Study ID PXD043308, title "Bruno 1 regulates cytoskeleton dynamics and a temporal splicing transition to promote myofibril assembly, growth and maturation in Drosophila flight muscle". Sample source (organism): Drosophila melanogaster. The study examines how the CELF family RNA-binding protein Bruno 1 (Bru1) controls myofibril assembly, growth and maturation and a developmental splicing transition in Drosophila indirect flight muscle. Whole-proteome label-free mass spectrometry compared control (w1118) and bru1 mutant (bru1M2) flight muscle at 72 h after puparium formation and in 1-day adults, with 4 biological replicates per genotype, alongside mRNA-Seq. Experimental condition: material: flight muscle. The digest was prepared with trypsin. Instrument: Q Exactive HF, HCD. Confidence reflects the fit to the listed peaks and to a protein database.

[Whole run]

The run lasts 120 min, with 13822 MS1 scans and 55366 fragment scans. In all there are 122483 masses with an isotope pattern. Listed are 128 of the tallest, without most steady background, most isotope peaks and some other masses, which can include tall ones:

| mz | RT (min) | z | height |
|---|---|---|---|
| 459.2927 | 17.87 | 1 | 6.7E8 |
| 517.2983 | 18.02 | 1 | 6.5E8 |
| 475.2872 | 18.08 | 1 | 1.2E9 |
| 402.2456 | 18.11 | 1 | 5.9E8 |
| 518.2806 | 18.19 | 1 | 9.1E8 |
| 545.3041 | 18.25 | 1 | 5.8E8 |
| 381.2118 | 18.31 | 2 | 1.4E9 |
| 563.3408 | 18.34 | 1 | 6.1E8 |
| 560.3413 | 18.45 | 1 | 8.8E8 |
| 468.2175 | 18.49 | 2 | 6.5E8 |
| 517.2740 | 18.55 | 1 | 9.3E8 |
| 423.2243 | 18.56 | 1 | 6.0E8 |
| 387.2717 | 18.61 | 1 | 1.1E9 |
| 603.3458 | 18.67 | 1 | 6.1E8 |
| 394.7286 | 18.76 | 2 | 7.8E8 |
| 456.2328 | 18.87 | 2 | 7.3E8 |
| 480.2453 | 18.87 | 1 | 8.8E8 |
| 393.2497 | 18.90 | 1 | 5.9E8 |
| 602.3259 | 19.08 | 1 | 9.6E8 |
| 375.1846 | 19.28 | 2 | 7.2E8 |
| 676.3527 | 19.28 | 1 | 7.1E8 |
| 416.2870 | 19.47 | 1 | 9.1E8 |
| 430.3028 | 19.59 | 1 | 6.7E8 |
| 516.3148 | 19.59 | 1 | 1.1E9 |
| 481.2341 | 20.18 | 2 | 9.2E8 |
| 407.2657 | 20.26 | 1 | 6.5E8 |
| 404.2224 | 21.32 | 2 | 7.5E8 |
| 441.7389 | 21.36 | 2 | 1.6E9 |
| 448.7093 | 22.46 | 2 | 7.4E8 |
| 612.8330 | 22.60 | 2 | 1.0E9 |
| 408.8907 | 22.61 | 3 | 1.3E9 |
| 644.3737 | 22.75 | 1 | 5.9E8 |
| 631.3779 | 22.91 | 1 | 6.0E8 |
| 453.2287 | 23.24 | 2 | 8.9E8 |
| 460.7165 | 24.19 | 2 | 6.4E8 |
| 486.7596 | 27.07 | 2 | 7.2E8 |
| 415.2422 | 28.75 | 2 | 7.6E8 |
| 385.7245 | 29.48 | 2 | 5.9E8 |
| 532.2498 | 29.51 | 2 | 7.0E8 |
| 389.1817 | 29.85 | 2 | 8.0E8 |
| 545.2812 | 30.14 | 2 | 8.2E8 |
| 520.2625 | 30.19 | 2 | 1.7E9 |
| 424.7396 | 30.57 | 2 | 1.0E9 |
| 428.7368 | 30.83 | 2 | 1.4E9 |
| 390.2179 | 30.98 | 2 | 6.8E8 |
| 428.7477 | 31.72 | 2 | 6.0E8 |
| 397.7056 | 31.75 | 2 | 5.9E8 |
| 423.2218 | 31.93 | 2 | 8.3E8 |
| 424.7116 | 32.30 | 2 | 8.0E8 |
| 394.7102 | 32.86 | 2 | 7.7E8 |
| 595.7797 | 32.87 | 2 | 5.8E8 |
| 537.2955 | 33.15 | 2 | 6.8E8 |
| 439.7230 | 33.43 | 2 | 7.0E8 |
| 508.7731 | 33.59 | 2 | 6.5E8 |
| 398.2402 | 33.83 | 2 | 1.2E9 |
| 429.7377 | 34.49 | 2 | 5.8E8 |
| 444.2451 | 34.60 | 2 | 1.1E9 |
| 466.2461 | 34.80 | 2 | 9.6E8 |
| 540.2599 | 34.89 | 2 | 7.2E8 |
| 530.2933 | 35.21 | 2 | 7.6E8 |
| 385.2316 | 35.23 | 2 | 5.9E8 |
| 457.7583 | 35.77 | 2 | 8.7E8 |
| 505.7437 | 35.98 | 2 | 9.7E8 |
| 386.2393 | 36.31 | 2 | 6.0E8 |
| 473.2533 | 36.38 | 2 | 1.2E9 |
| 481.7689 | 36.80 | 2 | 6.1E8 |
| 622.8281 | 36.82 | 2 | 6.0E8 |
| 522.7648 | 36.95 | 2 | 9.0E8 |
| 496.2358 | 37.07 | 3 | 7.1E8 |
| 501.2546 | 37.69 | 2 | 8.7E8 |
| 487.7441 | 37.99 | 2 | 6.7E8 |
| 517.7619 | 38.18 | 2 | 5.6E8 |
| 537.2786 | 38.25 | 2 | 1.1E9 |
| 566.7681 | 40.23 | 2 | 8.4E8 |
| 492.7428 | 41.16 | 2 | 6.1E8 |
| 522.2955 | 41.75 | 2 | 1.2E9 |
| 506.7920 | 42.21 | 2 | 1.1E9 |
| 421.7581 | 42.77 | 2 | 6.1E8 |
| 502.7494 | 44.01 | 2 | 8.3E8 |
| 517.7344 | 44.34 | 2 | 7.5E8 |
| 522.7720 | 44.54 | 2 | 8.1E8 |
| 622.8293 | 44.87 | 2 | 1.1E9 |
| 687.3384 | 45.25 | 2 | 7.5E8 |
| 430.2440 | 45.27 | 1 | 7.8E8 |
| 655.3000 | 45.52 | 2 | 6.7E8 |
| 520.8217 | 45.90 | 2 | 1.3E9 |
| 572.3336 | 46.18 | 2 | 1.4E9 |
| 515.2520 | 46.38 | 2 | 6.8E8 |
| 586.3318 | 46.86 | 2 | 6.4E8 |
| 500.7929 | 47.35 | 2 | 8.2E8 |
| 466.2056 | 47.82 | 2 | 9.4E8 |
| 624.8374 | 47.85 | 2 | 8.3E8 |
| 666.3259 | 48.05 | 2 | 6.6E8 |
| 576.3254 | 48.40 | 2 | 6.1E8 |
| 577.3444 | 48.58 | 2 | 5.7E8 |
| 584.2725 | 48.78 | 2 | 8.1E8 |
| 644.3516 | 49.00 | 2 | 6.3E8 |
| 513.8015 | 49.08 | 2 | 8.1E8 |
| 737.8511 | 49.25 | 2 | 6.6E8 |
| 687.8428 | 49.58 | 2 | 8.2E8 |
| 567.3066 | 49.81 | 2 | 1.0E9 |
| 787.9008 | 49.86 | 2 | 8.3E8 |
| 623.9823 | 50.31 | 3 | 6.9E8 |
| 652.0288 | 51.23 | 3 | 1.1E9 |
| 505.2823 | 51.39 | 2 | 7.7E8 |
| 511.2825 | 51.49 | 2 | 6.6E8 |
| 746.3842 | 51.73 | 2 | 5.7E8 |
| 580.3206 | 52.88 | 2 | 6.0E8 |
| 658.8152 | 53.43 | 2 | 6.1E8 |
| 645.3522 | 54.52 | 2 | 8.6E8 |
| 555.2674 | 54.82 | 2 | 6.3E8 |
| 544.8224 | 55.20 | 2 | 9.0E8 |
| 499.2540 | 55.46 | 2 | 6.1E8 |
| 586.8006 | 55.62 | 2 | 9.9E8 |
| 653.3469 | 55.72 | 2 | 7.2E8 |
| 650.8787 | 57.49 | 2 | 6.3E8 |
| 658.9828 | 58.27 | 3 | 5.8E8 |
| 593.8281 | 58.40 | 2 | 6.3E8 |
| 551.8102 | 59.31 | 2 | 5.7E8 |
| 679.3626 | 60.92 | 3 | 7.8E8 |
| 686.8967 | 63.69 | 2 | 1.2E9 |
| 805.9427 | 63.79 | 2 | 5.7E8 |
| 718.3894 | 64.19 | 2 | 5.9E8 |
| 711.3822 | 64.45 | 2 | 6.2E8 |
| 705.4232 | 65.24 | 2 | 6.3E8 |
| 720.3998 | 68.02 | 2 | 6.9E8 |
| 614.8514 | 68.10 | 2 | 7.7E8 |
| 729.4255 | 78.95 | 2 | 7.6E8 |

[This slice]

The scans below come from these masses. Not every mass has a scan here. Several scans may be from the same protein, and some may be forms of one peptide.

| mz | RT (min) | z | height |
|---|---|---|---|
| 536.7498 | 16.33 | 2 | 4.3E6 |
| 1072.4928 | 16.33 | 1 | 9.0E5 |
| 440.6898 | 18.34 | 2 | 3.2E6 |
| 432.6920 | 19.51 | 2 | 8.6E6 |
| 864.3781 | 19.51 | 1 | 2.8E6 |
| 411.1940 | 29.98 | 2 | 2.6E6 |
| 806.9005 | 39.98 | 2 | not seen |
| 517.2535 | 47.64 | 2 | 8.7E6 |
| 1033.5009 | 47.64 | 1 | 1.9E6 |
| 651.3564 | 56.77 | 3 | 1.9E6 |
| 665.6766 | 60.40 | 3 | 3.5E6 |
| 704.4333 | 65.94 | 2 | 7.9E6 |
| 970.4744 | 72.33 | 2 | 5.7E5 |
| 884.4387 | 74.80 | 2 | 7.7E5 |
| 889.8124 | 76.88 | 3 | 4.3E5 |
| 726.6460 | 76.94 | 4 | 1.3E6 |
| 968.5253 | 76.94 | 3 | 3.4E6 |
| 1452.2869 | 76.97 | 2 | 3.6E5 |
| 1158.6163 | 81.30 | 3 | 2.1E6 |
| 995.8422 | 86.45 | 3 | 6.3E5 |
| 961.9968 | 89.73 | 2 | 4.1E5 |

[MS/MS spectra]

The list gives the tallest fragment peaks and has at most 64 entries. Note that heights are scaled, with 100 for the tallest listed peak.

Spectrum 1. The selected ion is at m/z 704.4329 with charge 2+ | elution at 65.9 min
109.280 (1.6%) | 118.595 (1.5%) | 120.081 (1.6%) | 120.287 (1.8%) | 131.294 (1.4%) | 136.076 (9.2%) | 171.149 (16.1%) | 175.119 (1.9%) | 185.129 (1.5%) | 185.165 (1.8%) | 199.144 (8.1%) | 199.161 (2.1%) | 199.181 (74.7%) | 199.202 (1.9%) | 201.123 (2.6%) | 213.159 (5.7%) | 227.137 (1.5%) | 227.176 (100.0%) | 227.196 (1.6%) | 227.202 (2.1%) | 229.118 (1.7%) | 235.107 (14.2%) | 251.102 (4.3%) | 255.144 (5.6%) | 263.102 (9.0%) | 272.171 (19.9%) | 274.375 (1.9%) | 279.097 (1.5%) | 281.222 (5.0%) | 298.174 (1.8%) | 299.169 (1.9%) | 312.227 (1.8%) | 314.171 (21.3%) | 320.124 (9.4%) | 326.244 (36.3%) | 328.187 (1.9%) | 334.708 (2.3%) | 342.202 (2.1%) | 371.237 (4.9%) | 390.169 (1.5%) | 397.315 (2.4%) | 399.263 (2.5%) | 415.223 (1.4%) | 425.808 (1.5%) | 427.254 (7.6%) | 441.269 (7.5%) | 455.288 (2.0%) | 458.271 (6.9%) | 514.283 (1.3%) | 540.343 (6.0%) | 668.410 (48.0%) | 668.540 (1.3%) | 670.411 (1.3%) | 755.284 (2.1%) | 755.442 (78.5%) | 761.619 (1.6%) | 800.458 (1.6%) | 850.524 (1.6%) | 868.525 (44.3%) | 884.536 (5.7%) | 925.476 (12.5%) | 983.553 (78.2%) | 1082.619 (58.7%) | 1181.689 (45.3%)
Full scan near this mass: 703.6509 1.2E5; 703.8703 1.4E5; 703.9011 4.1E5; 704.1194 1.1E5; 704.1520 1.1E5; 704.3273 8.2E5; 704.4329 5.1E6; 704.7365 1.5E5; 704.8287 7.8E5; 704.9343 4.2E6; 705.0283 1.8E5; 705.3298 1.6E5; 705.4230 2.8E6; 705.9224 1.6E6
Fragment assignments:
ion	m/z
y1 +R	175.119
y2 +P	272.171
y3 +V	371.237
y4 +S	458.271
y6 +PI	668.410
y6^2+	334.708
y7 +S	755.442
y8 +I	868.525
y9 +D	983.553
y10 +V	1082.619
y11 +V	1181.689
b2 +LI	227.176
b3 +V	326.244
b5 +VD	540.343
y2-NH3	255.144
a2	199.181
internal-VV-CO	171.149
internal-IV-CO	185.165
internal-VV	199.144
internal-IS	201.123
internal-IV	213.159
internal-DI	229.118
internal-ISP	298.174
internal-IVV	312.227
internal-VVD	314.171
internal-VDI	328.187
internal-IVVD	427.254
Match: LIVVDISPISVPR
Confidence in the match: 99%

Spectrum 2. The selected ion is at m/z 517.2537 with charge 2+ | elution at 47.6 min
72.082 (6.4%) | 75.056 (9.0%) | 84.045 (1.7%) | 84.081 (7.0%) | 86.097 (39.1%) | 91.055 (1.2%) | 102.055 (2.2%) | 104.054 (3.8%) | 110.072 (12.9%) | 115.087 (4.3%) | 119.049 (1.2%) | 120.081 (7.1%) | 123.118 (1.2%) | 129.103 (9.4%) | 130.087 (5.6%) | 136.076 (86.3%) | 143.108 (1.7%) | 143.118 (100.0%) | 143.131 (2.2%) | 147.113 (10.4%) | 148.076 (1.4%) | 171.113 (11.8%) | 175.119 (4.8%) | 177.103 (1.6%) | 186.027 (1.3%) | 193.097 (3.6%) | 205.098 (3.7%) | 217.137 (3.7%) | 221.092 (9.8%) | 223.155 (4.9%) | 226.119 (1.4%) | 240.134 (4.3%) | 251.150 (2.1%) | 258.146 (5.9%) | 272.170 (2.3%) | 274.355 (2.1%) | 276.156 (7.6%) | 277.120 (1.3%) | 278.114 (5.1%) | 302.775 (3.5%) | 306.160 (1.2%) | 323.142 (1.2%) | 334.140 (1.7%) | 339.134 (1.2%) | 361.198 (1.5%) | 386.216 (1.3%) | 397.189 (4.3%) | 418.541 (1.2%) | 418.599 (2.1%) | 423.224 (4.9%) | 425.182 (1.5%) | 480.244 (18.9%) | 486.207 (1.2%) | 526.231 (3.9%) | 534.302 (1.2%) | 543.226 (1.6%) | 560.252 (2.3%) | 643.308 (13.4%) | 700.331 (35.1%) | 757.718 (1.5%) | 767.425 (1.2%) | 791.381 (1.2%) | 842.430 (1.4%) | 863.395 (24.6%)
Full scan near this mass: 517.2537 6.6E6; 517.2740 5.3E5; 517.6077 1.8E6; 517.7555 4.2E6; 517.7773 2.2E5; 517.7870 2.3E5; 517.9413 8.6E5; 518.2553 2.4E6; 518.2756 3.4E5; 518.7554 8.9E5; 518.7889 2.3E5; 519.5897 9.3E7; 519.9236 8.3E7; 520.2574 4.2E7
Fragment assignments:
ion	m/z
y1 +K	147.113
y2 +E	276.156
y3 +F	423.224
y4 +G	480.244
y5 +Y	643.308
y6 +G	700.331
y7 +Y	863.395
b2 +GI	171.113
y1-H2O	129.103
y1-NH3	130.087
y2-H2O	258.146
a2	143.118
internal-GF-CO	177.103
internal-YG-CO	193.097
internal-GF	205.098
internal-YG	221.092
internal-FE	277.120
internal-GYG	278.114
internal-GFE	334.140
internal-GYGF	425.182
immonium E-H2O	84.045
immonium K-NH3	84.081
immonium L/I	86.097
immonium E	102.055
immonium F	120.081
immonium Y	136.076
Match: GIYGYGFEK
Confidence in the match: 99%

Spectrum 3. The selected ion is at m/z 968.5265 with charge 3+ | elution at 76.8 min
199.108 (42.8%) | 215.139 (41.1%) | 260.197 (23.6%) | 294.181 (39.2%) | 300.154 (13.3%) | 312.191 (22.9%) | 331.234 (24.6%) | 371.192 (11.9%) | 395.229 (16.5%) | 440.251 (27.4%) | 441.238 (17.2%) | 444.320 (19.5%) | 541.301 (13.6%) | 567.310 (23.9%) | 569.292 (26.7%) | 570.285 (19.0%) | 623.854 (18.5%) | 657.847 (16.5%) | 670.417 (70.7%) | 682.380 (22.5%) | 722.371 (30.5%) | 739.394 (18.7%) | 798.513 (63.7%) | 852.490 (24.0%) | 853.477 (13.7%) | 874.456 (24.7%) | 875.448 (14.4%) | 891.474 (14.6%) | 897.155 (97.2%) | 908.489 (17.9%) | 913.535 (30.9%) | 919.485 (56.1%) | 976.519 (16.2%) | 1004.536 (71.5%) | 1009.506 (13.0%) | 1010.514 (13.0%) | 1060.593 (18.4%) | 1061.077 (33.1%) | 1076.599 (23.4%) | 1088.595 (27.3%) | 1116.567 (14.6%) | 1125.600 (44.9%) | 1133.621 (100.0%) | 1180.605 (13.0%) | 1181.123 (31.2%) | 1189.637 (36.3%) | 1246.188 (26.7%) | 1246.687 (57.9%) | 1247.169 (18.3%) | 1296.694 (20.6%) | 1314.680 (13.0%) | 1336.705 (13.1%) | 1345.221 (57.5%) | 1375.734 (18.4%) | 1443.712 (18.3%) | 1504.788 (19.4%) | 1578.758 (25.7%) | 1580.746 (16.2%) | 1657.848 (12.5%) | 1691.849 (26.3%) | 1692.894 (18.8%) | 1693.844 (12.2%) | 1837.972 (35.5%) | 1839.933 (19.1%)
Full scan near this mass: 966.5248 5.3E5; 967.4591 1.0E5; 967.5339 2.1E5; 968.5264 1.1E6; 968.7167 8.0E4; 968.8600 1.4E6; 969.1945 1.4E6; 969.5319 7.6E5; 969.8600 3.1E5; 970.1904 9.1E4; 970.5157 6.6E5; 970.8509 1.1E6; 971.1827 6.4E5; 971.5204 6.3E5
Fragment assignments:
ion	m/z
y2 +LK	260.197
y3 +A	331.234
y4 +L	444.320
y6 +PE	670.417
y7 +K	798.513
y8 +D	913.535
y9 +Y	1076.599
y10 +G	1133.621
y10^2+	567.310
y11 +L	1246.687
y11^2+	623.854
y12 +E	1375.734
y16	1837.972
y16^2+	919.485
y18^2+ +GI	1004.536
y19^2+ +L	1061.077
y20^2+ +E	1125.600
y21^2+ +Q	1189.637
y22^2+ +L	1246.188
y23^2+ +T	1296.694
y24^2+ +P	1345.221
y24^3+	897.155
b2 +IT	215.139
b3 +P	312.191
b15	1657.848
y21-H2O^2+	1180.605
y21-NH3^2+	1181.123
y24-NH3^2+	1336.705
b3-H2O	294.181
b4-H2O	395.229
internal-TP	199.108
internal-TPT	300.154
internal-LQE	371.192
internal-PTLQ	440.251
internal-PTLQE	569.292
internal-PTLQEL	682.380
Match: ITPTLQELGIPTIEELGYDKPELALK, carrying a sodium ion in place of a proton (+21.982 Da) at an undetermined site
Confidence in the match: 90%

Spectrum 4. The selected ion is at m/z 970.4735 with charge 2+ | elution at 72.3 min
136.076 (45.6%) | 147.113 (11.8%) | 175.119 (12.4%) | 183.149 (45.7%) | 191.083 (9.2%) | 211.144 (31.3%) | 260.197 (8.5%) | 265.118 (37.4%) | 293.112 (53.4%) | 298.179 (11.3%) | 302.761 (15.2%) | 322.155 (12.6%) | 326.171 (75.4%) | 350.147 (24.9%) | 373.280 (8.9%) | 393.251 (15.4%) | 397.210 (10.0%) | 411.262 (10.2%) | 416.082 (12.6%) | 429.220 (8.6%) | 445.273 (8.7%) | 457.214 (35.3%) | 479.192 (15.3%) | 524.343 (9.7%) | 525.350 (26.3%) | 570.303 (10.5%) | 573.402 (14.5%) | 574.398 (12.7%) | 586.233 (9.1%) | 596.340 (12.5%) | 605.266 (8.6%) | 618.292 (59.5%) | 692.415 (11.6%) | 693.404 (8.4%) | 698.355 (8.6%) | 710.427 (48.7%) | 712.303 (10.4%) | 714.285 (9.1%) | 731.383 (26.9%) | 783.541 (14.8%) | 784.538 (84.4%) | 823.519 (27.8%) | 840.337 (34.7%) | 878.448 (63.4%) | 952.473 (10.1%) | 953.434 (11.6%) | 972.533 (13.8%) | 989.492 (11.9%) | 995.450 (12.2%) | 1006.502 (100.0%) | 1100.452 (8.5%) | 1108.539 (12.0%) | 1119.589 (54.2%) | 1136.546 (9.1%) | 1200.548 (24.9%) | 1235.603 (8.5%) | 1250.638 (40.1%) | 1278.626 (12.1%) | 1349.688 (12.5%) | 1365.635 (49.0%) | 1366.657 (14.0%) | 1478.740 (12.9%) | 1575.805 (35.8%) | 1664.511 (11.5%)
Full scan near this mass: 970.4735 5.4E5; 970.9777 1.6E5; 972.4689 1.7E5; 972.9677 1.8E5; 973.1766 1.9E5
Fragment assignments:
ion	m/z
y1 +R	175.119
y5	618.292
y6 +I	731.383
y7 +F	878.448
y8 +Q	1006.502
y9 +I	1119.589
y10 +M	1250.638
y11 +D	1365.635
y12 +L	1478.740
y13 +P	1575.805
b2 +YE	293.112
y8-NH3	989.492
a2	265.118
internal-PL-CO	183.149
internal-PL	211.144
internal-PLD	326.171
internal-APLD	397.210
internal-PLDM	457.214
internal-PLDMIQ	698.355
immonium Y	136.076
Match: YEAPLDMIQFINQSNR via the M+1 peak
Confidence in the match: 99%

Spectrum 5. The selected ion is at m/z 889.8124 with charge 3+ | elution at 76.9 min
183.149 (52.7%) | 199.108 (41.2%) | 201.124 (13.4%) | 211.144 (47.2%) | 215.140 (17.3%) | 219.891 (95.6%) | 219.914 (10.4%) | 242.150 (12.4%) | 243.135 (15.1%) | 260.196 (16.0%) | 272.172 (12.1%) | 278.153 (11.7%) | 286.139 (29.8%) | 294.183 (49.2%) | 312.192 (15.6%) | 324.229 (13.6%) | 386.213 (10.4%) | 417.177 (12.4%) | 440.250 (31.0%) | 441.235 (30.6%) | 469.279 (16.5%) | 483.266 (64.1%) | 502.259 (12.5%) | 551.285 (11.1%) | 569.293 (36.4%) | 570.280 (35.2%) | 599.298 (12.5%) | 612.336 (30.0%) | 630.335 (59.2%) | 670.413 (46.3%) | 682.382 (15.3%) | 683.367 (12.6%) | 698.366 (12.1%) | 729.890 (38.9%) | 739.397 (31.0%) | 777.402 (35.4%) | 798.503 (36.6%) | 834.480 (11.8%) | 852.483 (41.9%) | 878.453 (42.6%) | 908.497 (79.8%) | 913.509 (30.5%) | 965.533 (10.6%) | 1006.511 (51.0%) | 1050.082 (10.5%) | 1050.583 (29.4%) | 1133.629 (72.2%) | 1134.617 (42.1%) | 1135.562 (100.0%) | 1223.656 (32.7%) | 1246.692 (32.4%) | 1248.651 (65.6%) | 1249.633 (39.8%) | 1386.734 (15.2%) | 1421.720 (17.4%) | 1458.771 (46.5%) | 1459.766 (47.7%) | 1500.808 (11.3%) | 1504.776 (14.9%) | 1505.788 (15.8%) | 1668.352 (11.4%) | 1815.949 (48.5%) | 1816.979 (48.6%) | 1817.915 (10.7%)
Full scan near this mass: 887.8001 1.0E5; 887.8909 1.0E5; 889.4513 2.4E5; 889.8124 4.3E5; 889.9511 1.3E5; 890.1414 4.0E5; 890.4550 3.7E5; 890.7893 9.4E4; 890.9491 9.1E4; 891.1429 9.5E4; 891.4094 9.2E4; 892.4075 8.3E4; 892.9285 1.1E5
Relative to scan 3, this peptide measures about 236.14 Da lighter. Recurring here: that scan's y2, y6, y7, y10 and y11.
Fragment assignments:
ion	m/z
y2 +LK	260.196
y6	670.413
y7 +K	798.503
y10 +GYD	1133.629
y11 +L	1246.692
y13 +EE	1504.776
y16 +PTI	1815.949
y16^2+	908.497
y19^2+ +LGI	1050.082
b2 +PT	199.108
b3 +L	312.192
b4 +Q	440.250
b5 +E	569.293
b6 +L	682.382
b7 +G	739.397
b8 +I	852.483
b10 +PT	1050.583
b3-H2O	294.183
b5-H2O	551.285
b8-H2O	834.480
internal-PTIE	441.235
internal-PTIEE	570.280
y13 M+1	1505.788
Match: PTLQELGIPTIEELGYDKPELALK
Confidence in the match: 90%

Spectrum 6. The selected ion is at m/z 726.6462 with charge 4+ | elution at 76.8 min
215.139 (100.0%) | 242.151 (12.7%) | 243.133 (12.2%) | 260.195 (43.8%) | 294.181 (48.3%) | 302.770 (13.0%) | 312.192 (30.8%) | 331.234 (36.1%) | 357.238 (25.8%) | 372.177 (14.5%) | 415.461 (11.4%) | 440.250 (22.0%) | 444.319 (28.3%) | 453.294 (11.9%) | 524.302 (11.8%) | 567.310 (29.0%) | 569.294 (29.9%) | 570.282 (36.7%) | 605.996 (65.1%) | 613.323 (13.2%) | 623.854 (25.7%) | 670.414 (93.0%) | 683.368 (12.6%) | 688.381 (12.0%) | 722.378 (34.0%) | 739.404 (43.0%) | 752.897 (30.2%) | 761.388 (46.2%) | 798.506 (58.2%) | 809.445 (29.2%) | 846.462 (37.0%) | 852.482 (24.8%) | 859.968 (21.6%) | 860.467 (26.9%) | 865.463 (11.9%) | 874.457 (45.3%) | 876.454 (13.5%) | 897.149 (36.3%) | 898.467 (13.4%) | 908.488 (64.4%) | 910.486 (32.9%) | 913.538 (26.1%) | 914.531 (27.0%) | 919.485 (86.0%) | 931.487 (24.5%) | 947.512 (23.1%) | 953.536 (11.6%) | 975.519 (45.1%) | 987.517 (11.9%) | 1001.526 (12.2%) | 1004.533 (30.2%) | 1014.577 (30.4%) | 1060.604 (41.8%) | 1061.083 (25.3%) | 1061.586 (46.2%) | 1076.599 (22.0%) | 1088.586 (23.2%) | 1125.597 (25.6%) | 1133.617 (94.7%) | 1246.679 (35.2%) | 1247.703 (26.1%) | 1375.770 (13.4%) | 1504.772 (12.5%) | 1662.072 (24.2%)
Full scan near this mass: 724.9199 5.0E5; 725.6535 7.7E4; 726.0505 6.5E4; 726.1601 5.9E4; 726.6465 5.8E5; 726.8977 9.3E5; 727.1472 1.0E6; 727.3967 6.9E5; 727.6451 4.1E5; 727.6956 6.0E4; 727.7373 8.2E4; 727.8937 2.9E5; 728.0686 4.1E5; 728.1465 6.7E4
Fragment assignments: none made
Match: no peptide assigned

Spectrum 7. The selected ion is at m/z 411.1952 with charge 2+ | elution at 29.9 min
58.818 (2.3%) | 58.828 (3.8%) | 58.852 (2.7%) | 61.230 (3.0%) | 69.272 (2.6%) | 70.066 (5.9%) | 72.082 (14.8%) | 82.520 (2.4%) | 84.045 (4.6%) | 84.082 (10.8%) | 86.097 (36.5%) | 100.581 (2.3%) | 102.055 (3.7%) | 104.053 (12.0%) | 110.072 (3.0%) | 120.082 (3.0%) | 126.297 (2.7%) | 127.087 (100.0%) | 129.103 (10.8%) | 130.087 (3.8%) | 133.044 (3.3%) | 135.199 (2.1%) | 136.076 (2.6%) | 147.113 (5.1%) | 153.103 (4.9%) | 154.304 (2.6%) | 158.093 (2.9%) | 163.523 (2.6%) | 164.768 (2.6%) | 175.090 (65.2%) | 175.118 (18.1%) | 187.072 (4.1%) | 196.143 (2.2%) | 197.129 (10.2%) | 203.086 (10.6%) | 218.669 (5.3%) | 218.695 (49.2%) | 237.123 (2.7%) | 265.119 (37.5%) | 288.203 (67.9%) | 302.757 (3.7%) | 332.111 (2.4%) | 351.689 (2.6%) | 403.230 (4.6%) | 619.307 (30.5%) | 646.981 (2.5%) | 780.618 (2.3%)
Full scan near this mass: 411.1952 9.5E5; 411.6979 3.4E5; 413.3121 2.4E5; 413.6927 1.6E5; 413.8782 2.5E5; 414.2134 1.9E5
Fragment assignments:
ion	m/z
y1 +R	175.118
y2 +L	288.203
y3 +D	403.230
y5 +SE	619.307
b2 +AM	203.086
y1-NH3	158.093
a2	175.090
internal-SED	332.111
immonium E-H2O	84.045
immonium L/I	86.097
immonium E	102.055
immonium M	104.053
Match: AMSEDLR
Confidence in the match: 85%

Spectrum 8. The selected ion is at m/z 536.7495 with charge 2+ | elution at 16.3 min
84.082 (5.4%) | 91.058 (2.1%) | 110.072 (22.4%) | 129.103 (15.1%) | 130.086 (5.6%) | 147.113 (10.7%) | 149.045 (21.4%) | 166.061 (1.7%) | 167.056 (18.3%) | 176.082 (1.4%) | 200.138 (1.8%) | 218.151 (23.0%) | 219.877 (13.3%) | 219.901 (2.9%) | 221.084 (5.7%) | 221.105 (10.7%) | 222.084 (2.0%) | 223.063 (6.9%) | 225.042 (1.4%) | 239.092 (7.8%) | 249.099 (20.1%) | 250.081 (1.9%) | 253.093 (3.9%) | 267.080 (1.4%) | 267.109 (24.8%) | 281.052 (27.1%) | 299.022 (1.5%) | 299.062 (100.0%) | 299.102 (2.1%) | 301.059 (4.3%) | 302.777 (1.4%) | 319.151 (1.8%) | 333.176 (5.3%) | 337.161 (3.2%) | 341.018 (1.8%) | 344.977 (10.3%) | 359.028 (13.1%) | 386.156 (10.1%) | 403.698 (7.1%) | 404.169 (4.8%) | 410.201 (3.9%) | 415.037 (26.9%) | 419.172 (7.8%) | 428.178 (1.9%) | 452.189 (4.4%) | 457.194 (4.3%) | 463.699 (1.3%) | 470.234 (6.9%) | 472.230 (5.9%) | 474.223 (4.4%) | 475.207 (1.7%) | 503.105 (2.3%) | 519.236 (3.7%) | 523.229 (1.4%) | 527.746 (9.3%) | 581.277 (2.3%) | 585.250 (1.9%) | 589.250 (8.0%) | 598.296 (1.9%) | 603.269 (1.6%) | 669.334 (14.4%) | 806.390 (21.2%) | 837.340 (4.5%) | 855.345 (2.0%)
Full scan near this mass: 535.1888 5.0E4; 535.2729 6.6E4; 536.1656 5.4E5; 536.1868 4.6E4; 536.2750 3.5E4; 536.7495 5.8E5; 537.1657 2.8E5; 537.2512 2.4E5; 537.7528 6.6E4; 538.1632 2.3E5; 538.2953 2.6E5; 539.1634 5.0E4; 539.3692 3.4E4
Fragment assignments:
ion	m/z
y1 +K	147.113
y2 +A	218.151
y3 +D	333.176
y4 +H	470.234
y5 +Q	598.296
y6 +A	669.334
y7 +H	806.390
y7^2+	403.698
y8^2+ +H	472.230
b2 +EH	267.109
b3 +H	404.169
b4 +A	475.207
b5 +Q	603.269
b7 +HD	855.345
b7^2+	428.178
b8^2+ +A	463.699
y1-H2O	129.103
y1-NH3	130.086
y2-H2O	200.138
y5-NH3	581.277
b2-H2O	249.099
b3-H2O	386.156
b4-H2O	457.194
b5-H2O	585.250
b7-H2O	837.340
b7-H2O^2+	419.172
precursor-H2O^2+	527.746
internal-HAQ	337.161
internal-AQHD	452.189
internal-HHAQ	474.223
immonium K-NH3	84.082
immonium H	110.072
Match: EHHAQHDAK
Confidence in the match: 99%

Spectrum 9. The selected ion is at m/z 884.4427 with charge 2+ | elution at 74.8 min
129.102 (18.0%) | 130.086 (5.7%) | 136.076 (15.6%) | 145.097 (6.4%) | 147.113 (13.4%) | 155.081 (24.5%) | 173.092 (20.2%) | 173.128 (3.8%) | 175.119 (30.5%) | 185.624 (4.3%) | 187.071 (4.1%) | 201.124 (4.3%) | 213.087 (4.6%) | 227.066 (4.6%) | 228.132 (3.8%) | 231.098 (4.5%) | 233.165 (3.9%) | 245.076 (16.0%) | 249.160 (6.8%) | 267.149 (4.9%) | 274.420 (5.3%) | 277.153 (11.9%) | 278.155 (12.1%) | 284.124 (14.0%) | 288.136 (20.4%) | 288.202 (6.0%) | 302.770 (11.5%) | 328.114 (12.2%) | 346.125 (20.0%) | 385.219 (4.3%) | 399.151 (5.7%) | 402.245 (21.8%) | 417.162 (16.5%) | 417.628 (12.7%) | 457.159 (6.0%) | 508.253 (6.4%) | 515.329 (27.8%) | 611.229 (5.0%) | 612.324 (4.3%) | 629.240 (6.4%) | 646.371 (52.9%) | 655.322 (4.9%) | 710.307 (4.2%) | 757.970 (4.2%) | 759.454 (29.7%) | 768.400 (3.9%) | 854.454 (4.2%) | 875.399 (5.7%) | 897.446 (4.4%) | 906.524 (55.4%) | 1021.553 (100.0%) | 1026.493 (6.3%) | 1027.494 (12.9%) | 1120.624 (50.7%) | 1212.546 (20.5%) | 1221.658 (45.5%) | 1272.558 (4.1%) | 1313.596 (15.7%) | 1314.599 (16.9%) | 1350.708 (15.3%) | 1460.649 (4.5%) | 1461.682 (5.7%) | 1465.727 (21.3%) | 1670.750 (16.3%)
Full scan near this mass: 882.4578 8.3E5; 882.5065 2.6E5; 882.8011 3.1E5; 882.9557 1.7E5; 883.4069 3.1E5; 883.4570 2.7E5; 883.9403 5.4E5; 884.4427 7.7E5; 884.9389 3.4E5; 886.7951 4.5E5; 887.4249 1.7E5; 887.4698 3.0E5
Fragment assignments:
ion	m/z
y1 +R	175.119
y2 +L	288.202
y3 +N	402.245
y4 +L	515.329
y5 +M	646.371
y6 +I	759.454
y7 +F	906.524
y8 +D	1021.553
y9 +V	1120.624
y10 +T	1221.658
y11 +E	1350.708
y12 +D	1465.727
b2 +AT	173.092
b4 +ED	417.162
y3-NH3	385.219
b2-H2O	155.081
b3-H2O	284.124
b4-H2O	399.151
b6-H2O	629.240
a2	145.097
internal-TV-CO	173.128
internal-TV	201.124
internal-TE-H2O	213.087
internal-ED-H2O	227.066
internal-TE	231.098
internal-ED	245.076
internal-TED-H2O	328.114
internal-TED	346.125
Match: ATEDETVDFIMLNLR via the M+1 peak
Confidence in the match: 99%

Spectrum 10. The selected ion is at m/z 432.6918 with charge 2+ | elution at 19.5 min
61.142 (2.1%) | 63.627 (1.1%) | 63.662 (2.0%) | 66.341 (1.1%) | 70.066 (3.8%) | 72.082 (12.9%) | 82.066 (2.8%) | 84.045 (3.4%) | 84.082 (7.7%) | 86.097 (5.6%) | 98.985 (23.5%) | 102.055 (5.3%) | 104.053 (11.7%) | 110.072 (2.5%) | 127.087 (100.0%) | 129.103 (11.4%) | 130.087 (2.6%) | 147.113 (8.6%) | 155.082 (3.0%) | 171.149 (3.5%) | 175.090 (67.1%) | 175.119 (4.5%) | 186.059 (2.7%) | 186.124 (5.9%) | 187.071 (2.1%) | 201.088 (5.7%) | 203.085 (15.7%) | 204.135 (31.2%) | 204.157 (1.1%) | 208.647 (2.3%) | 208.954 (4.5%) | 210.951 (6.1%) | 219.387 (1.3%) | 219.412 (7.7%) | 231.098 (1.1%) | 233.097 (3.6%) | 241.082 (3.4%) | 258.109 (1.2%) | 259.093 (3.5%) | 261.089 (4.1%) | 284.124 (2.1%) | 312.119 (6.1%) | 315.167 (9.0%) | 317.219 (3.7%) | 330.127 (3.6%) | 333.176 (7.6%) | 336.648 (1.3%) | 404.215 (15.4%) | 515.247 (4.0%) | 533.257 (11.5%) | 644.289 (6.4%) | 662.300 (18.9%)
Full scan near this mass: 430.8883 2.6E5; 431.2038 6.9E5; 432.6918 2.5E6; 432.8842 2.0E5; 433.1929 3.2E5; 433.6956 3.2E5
Fragment assignments:
ion	m/z
y1 +K	147.113
y2 +G	204.135
y3 +E	333.176
y4 +A	404.215
y5 +E	533.257
y6 +E	662.300
b2 +AM	203.085
y1-H2O	129.103
y1-NH3	130.087
y2-H2O	186.124
y3-H2O	315.167
y5-H2O	515.247
y6-H2O	644.289
a2	175.090
internal-EG	187.071
internal-EA	201.088
internal-EE-CO	231.098
internal-ME-CO	233.097
internal-EE-H2O	241.082
internal-AEG	258.109
internal-EE	259.093
internal-ME	261.089
internal-EEA-H2O	312.119
internal-EEA	330.127
immonium E-H2O	84.045
immonium K-NH3	84.082
immonium E	102.055
immonium M	104.053
Match: AMEEAEGK
Confidence in the match: 99%

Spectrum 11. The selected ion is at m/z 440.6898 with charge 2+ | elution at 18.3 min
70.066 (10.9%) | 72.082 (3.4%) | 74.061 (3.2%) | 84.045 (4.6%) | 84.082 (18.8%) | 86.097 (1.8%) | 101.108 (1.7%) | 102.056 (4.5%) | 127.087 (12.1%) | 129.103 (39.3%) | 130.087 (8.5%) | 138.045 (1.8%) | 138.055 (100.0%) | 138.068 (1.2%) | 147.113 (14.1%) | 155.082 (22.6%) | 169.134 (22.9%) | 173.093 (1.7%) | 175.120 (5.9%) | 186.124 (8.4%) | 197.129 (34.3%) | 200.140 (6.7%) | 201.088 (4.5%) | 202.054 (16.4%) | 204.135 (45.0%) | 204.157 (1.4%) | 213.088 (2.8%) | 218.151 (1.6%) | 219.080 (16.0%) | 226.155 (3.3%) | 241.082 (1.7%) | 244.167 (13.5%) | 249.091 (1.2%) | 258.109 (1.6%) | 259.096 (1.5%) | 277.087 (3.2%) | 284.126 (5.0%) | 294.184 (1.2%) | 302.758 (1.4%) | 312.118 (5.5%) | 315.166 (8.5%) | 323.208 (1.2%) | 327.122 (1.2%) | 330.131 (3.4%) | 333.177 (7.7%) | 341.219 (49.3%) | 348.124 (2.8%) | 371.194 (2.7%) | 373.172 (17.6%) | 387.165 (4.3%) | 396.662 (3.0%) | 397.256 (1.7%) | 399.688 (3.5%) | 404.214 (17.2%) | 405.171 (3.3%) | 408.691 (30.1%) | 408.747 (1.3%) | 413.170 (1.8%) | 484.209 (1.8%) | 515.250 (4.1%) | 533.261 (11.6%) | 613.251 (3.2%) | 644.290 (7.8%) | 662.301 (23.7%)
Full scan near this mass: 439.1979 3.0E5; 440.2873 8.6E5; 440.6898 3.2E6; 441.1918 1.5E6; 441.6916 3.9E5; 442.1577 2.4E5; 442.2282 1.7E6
Against scan 10, the neutral mass is about 16.00 Da heavier. Shared peaks include scan 10's y1, y2, y3, y4, y5 and y6. Shifted by that mass: scan 10's b2 to 219.080.
Fragment assignments:
ion	m/z
y1 +K	147.113
y2 +G	204.135
y3 +E	333.177
y4 +A	404.214
y5 +E	533.261
y6 +E	662.301
y7^2+ +M[Oxidation]	405.171
b2 +AM[Oxidation]	219.080
b3 +E	348.124
y1-H2O	129.103
y1-NH3	130.087
y2-H2O	186.124
y3-H2O	315.166
y5-H2O	515.250
y6-H2O	644.290
y7-CH4SO^2+	373.172
y7-NH3^2+	396.662
b2-CH4SO	155.082
b3-CH4SO	284.126
b4-CH4SO	413.170
b6-CH4SO	613.251
precursor-CH4SO^2+	408.691
internal-AEG	258.109
internal-EEA-H2O	312.118
internal-EEA	330.131
immonium E-H2O	84.045
immonium K-NH3	84.082
immonium K	101.108
immonium E	102.056
Match: AM[Oxidation]EEAEGK
Confidence in the match: 99%

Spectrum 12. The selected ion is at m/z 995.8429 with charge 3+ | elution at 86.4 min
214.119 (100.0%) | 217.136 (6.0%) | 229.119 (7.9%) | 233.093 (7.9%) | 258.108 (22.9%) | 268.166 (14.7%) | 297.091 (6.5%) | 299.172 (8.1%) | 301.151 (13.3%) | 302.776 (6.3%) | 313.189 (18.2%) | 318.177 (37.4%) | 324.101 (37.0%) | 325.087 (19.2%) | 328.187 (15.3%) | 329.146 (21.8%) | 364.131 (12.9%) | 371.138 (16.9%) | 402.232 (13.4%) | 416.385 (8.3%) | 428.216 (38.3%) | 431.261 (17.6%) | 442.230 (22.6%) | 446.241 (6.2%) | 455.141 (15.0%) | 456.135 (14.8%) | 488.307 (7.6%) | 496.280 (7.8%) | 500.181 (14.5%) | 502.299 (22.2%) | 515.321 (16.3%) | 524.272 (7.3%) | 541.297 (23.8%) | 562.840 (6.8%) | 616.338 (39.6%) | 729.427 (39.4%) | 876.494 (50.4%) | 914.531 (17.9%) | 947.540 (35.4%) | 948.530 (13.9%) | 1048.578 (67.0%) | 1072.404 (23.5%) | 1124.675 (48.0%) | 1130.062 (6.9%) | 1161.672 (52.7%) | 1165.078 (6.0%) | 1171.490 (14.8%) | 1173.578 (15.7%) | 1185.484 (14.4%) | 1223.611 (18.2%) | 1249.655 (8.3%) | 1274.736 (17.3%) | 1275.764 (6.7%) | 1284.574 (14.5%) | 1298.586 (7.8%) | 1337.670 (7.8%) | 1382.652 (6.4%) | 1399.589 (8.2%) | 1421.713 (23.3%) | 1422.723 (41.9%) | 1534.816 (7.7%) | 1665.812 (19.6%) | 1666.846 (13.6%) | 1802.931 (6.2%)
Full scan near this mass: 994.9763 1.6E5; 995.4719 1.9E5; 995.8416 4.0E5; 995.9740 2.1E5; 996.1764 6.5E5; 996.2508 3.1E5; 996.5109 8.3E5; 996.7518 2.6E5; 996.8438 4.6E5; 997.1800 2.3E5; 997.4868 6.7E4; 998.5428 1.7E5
Fragment assignments:
ion	m/z
y3 +NGK	318.177
y4 +L	431.261
y5 +A	502.299
y6 +N	616.338
y7 +I	729.427
y8 +F	876.494
y9 +A	947.540
y10 +T	1048.578
y11 +L	1161.672
y12 +I	1274.736
y17	1802.931
y21^2+	1130.062
y22^2+ +S	1173.578
b2 +VN	214.119
b3 +V	313.189
b4 +D	428.216
b5 +I	541.297
y3-NH3	301.151
b5-NH3	524.272
internal-DI	229.119
internal-INA	299.172
internal-VDI	328.187
internal-NVD	329.146
internal-NVDI	442.230
internal-AFIN	446.241
Match: VNVDIVSFGDHGNNNEILTAFINALNGK
Confidence in the match: 99%

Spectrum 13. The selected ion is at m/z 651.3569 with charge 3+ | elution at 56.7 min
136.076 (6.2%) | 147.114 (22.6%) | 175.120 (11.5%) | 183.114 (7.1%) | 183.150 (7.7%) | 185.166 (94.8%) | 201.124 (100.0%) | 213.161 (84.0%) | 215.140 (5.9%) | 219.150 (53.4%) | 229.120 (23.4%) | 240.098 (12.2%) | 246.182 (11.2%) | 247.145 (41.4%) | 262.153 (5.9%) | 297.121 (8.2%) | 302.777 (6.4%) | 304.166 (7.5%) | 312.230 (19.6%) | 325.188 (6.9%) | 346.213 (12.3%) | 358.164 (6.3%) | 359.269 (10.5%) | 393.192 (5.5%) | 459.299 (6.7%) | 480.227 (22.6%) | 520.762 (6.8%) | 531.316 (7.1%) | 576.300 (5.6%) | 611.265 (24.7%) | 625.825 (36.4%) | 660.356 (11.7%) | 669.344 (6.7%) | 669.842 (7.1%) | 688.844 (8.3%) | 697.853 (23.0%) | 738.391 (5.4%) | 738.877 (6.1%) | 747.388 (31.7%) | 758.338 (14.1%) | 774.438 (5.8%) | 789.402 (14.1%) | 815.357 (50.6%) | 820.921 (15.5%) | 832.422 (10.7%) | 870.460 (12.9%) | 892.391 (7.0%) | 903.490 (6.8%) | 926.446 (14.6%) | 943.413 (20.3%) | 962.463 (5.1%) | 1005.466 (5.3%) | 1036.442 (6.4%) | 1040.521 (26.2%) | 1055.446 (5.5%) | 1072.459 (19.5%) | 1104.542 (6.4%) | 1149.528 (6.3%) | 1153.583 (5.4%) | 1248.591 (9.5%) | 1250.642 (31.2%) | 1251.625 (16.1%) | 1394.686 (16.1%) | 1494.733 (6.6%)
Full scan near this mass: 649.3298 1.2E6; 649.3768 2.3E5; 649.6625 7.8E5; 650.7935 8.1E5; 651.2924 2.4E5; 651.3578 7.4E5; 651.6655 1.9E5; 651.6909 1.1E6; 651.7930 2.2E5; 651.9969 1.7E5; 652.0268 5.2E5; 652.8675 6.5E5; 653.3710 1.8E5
Fragment assignments:
ion	m/z
y1 +K	147.114
y2 +V	246.182
y3 +L	359.269
y5 +GD	531.316
y6 +E	660.356
y7 +E	789.402
y9^2+ +NH	520.762
y10 +I	1153.583
y11 +P	1250.642
y11^2+	625.825
y12^2+ +S	669.344
y13 +G	1394.686
y13^2+	697.853
y14^2+ +V	747.388
y15^2+ +F	820.921
y16^2+ +V	870.460
b2 +IV	213.161
b3 +V	312.230
b4 +F	459.299
y13-H2O^2+	688.844
y14-NH3^2+	738.877
a2	185.166
internal-VF-CO	219.150
internal-VF	247.145
internal-FVG	304.166
internal-PIN	325.188
internal-VVF	346.213
y12^2+ M+1	669.842
Match: IVVFVGSPINHEEGDLVK
Confidence in the match: 99%
Likely interfering peptide: DIEQGFMSMSR, 2+, precursor 650.79. Ions: y1 175.120, b2 229.120, y2 262.153, b3 358.164, y3 393.192, y4 480.227, y5 611.265, y6 758.338, y7 815.357, y8 943.413, y9 1072.459

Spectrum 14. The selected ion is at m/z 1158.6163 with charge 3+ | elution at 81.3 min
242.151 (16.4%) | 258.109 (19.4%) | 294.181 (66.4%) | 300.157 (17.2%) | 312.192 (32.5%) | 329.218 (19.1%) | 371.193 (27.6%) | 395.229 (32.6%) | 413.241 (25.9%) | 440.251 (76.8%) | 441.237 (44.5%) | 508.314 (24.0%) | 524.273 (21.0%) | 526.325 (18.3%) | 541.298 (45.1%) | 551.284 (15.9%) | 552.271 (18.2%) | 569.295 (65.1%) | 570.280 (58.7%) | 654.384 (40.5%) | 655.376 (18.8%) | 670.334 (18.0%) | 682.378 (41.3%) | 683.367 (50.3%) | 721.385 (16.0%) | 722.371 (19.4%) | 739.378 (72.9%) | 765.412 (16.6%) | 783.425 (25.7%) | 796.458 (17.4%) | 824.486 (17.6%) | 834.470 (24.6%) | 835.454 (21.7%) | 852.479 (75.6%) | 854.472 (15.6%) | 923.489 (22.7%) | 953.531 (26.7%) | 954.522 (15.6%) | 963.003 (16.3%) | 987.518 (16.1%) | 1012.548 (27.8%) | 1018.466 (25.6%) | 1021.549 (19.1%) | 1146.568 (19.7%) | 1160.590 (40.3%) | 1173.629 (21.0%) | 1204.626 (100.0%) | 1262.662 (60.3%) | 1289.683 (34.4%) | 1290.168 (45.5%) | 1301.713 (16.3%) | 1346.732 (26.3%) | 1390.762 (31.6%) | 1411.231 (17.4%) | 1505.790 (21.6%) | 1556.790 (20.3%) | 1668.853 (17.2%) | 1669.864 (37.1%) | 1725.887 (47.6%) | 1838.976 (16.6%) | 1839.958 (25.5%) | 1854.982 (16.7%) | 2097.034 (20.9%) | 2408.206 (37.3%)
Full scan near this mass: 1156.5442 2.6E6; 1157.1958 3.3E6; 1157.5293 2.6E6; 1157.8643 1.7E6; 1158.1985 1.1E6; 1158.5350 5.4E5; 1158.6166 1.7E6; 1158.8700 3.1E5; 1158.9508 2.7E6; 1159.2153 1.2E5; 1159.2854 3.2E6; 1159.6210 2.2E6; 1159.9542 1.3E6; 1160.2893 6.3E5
Against scan 3, this peptide measures about 570.27 Da heavier. Shared peaks include that scan's b3. Moved by the same mass, divided by the ion's charge: that scan's y16 to 2408.206 (y21 here), y16^2+ to 1204.626 (y21^2+ here), y18^2+ to 1289.683 (y23^2+ here).
Fragment assignments:
ion	m/z
y8	923.489
y11 +PEL	1262.662
y12 +K	1390.762
y13 +D	1505.790
y14 +Y	1668.853
y15 +G	1725.887
y16 +L	1838.976
y18 +EE	2097.034
y21 +PTI	2408.206
y21^2+	1204.626
y23^2+ +GI	1289.683
b3 +ITP	312.192
b4 +T	413.241
b5 +L	526.325
b6 +Q	654.384
b7 +E	783.425
b9 +LG	953.531
b3-H2O	294.181
b4-H2O	395.229
b5-H2O	508.314
b7-H2O	765.412
internal-TPT	300.157
internal-LQE	371.193
internal-PTLQ	440.251
internal-PTIE	441.237
internal-PTLQE	569.295
internal-PTIEE	570.280
internal-PTLQEL	682.378
internal-PTIEEL	683.367
Match: ITPTLQELGIPTIEELGYDKPELALK[Carbamidomethyl]SVYDA
Confidence in the match: 65%

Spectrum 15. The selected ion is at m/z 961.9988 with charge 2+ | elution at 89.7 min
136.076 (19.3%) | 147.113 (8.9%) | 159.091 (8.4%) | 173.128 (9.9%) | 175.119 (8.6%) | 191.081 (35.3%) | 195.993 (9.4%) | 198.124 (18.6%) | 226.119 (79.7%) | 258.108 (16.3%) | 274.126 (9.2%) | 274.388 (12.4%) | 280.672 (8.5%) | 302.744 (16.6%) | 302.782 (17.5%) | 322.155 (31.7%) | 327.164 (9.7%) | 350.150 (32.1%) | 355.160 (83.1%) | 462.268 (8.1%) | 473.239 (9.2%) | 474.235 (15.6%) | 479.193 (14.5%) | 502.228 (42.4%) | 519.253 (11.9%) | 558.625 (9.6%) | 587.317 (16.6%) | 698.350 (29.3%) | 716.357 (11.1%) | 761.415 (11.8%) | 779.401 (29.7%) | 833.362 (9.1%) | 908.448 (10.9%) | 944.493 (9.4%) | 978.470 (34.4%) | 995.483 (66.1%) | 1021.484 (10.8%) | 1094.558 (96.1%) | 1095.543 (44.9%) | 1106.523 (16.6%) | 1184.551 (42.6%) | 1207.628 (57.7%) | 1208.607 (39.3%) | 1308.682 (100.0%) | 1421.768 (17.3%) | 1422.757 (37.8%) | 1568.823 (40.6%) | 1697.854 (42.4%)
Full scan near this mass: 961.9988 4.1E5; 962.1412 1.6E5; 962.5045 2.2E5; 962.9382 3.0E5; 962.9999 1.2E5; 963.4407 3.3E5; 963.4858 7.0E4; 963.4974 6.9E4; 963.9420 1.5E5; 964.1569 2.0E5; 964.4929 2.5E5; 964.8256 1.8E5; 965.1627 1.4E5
Fragment assignments:
ion	m/z
y4	519.253
y6 +FL	779.401
y7 +E	908.448
y8 +S	995.483
y9 +V	1094.558
y10 +I	1207.628
y11 +T	1308.682
y12 +L	1421.768
y13 +F	1568.823
y14 +E	1697.854
b2 +PQ	226.119
b3 +E	355.160
b4 +F	502.228
b6 +LT	716.357
y8-NH3	978.470
b6-H2O	698.350
a2	198.124
a3	327.164
a4	474.235
internal-QE	258.108
Match: PQEFLTIVSEFLNRTE
Confidence in the match: 99%

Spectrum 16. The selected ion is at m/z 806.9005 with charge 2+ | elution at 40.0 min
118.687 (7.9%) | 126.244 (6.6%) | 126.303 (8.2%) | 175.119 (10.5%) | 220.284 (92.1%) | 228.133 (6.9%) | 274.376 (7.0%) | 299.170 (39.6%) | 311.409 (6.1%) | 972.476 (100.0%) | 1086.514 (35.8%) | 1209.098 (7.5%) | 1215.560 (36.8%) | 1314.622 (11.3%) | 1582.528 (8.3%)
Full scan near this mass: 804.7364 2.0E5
Fragment assignments:
ion	m/z
y1 +R	175.119
y8	972.476
y9 +N	1086.514
y10 +E	1215.560
y11 +V	1314.622
b3 +IGQ	299.170
internal-QV	228.133
Match: IGQVENPQENDTIR
Confidence in the match: 90%

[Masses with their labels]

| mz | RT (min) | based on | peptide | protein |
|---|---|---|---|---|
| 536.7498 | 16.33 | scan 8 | EHHAQHDAK | GEO10187p1 (Q4QPR8) |
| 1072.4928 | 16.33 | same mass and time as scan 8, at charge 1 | EHHAQHDAK | GEO10187p1 (Q4QPR8) |
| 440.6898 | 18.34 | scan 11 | AM[Oxidation]EEAEGK | GEO10187p1 (Q4QPR8) |
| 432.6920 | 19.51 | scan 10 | AMEEAEGK | GEO10187p1 (Q4QPR8) |
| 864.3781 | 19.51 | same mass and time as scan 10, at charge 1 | AMEEAEGK | GEO10187p1 (Q4QPR8) |
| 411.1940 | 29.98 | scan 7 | AMSEDLR | sn-1-specific diacylglycerol lipase ABHD11 (C1C597) |
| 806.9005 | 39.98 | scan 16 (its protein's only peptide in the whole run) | IGQVENPQENDTIR | GH20023p (Q9VUL2) (rests on one peptide) |
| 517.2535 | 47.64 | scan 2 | GIYGYGFEK | eIF4A |
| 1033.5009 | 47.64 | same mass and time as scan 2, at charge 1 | GIYGYGFEK | eIF4A |
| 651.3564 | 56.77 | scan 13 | IVVFVGSPINHEEGDLVK | Rpn10 |
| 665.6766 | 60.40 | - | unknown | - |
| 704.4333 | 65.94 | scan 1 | LIVVDISPISVPR | sn-1-specific diacylglycerol lipase ABHD11 (C1C597) |
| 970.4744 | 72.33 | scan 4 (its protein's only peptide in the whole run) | YEAPLDMIQFINQSNR via the M+1 peak | GH20023p (Q9VUL2) (rests on one peptide) |
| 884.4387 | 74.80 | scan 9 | ATEDETVDFIMLNLR via the M+1 peak | sn-1-specific diacylglycerol lipase ABHD11 (C1C597) |
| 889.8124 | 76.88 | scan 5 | PTLQELGIPTIEELGYDKPELALK | COX5A |
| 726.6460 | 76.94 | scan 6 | unknown | - |
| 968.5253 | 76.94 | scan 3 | ITPTLQELGIPTIEELGYDKPELALK and a sodium ion in place of a proton (+21.982 Da), position not fixed by the fragments | COX5A |
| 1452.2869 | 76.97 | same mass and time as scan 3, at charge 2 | ITPTLQELGIPTIEELGYDKPELALK + a sodium ion in place of a proton (+21.982 Da) (site open) | COX5A |
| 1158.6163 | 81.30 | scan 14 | ITPTLQELGIPTIEELGYDKPELALK[Carbamidomethyl]SVYDA (uncertain) | COX5A, if the peptide is right |
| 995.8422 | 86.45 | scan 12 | VNVDIVSFGDHGNNNEILTAFINALNGK | Rpn10 |
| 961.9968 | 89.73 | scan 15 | PQEFLTIVSEFLNRTE | sn-1-specific diacylglycerol lipase ABHD11 (C1C597) |

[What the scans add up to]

- Scans 1, 7, 9 and 15: 4 peptides of sn-1-specific diacylglycerol lipase ABHD11 (CG2059-RA, C1C597). These scans cover residues 106-112, 149-161, 198-212 and 295-310 of its 310 residues.
- Scans 3 and 5: 2 peptides of Cytochrome c oxidase subunit 5A, mitochondrial (COX5A, Q94514). These scans cover residues 119-144 of its 149 residues. Scan 14 may belong here too.
- Scans 4 and 16: 2 peptides of GH20023p (Dmel\CG13458, Q9VUL2). These scans cover residues 74-87 and 578-593 of its 634 residues.
- Scans 8, 10 and 11: 2 peptides of GEO10187p1 (Dmel\CG14483, Q4QPR8). These scans cover residues 60-68 and 72-79 of its 82 residues.
- Scans 12 and 13: 2 peptides of 26S proteasome non-ATPase regulatory subunit 4 (Rpn10, P55035). These scans cover residues 109-126 and 136-163 of its 396 residues.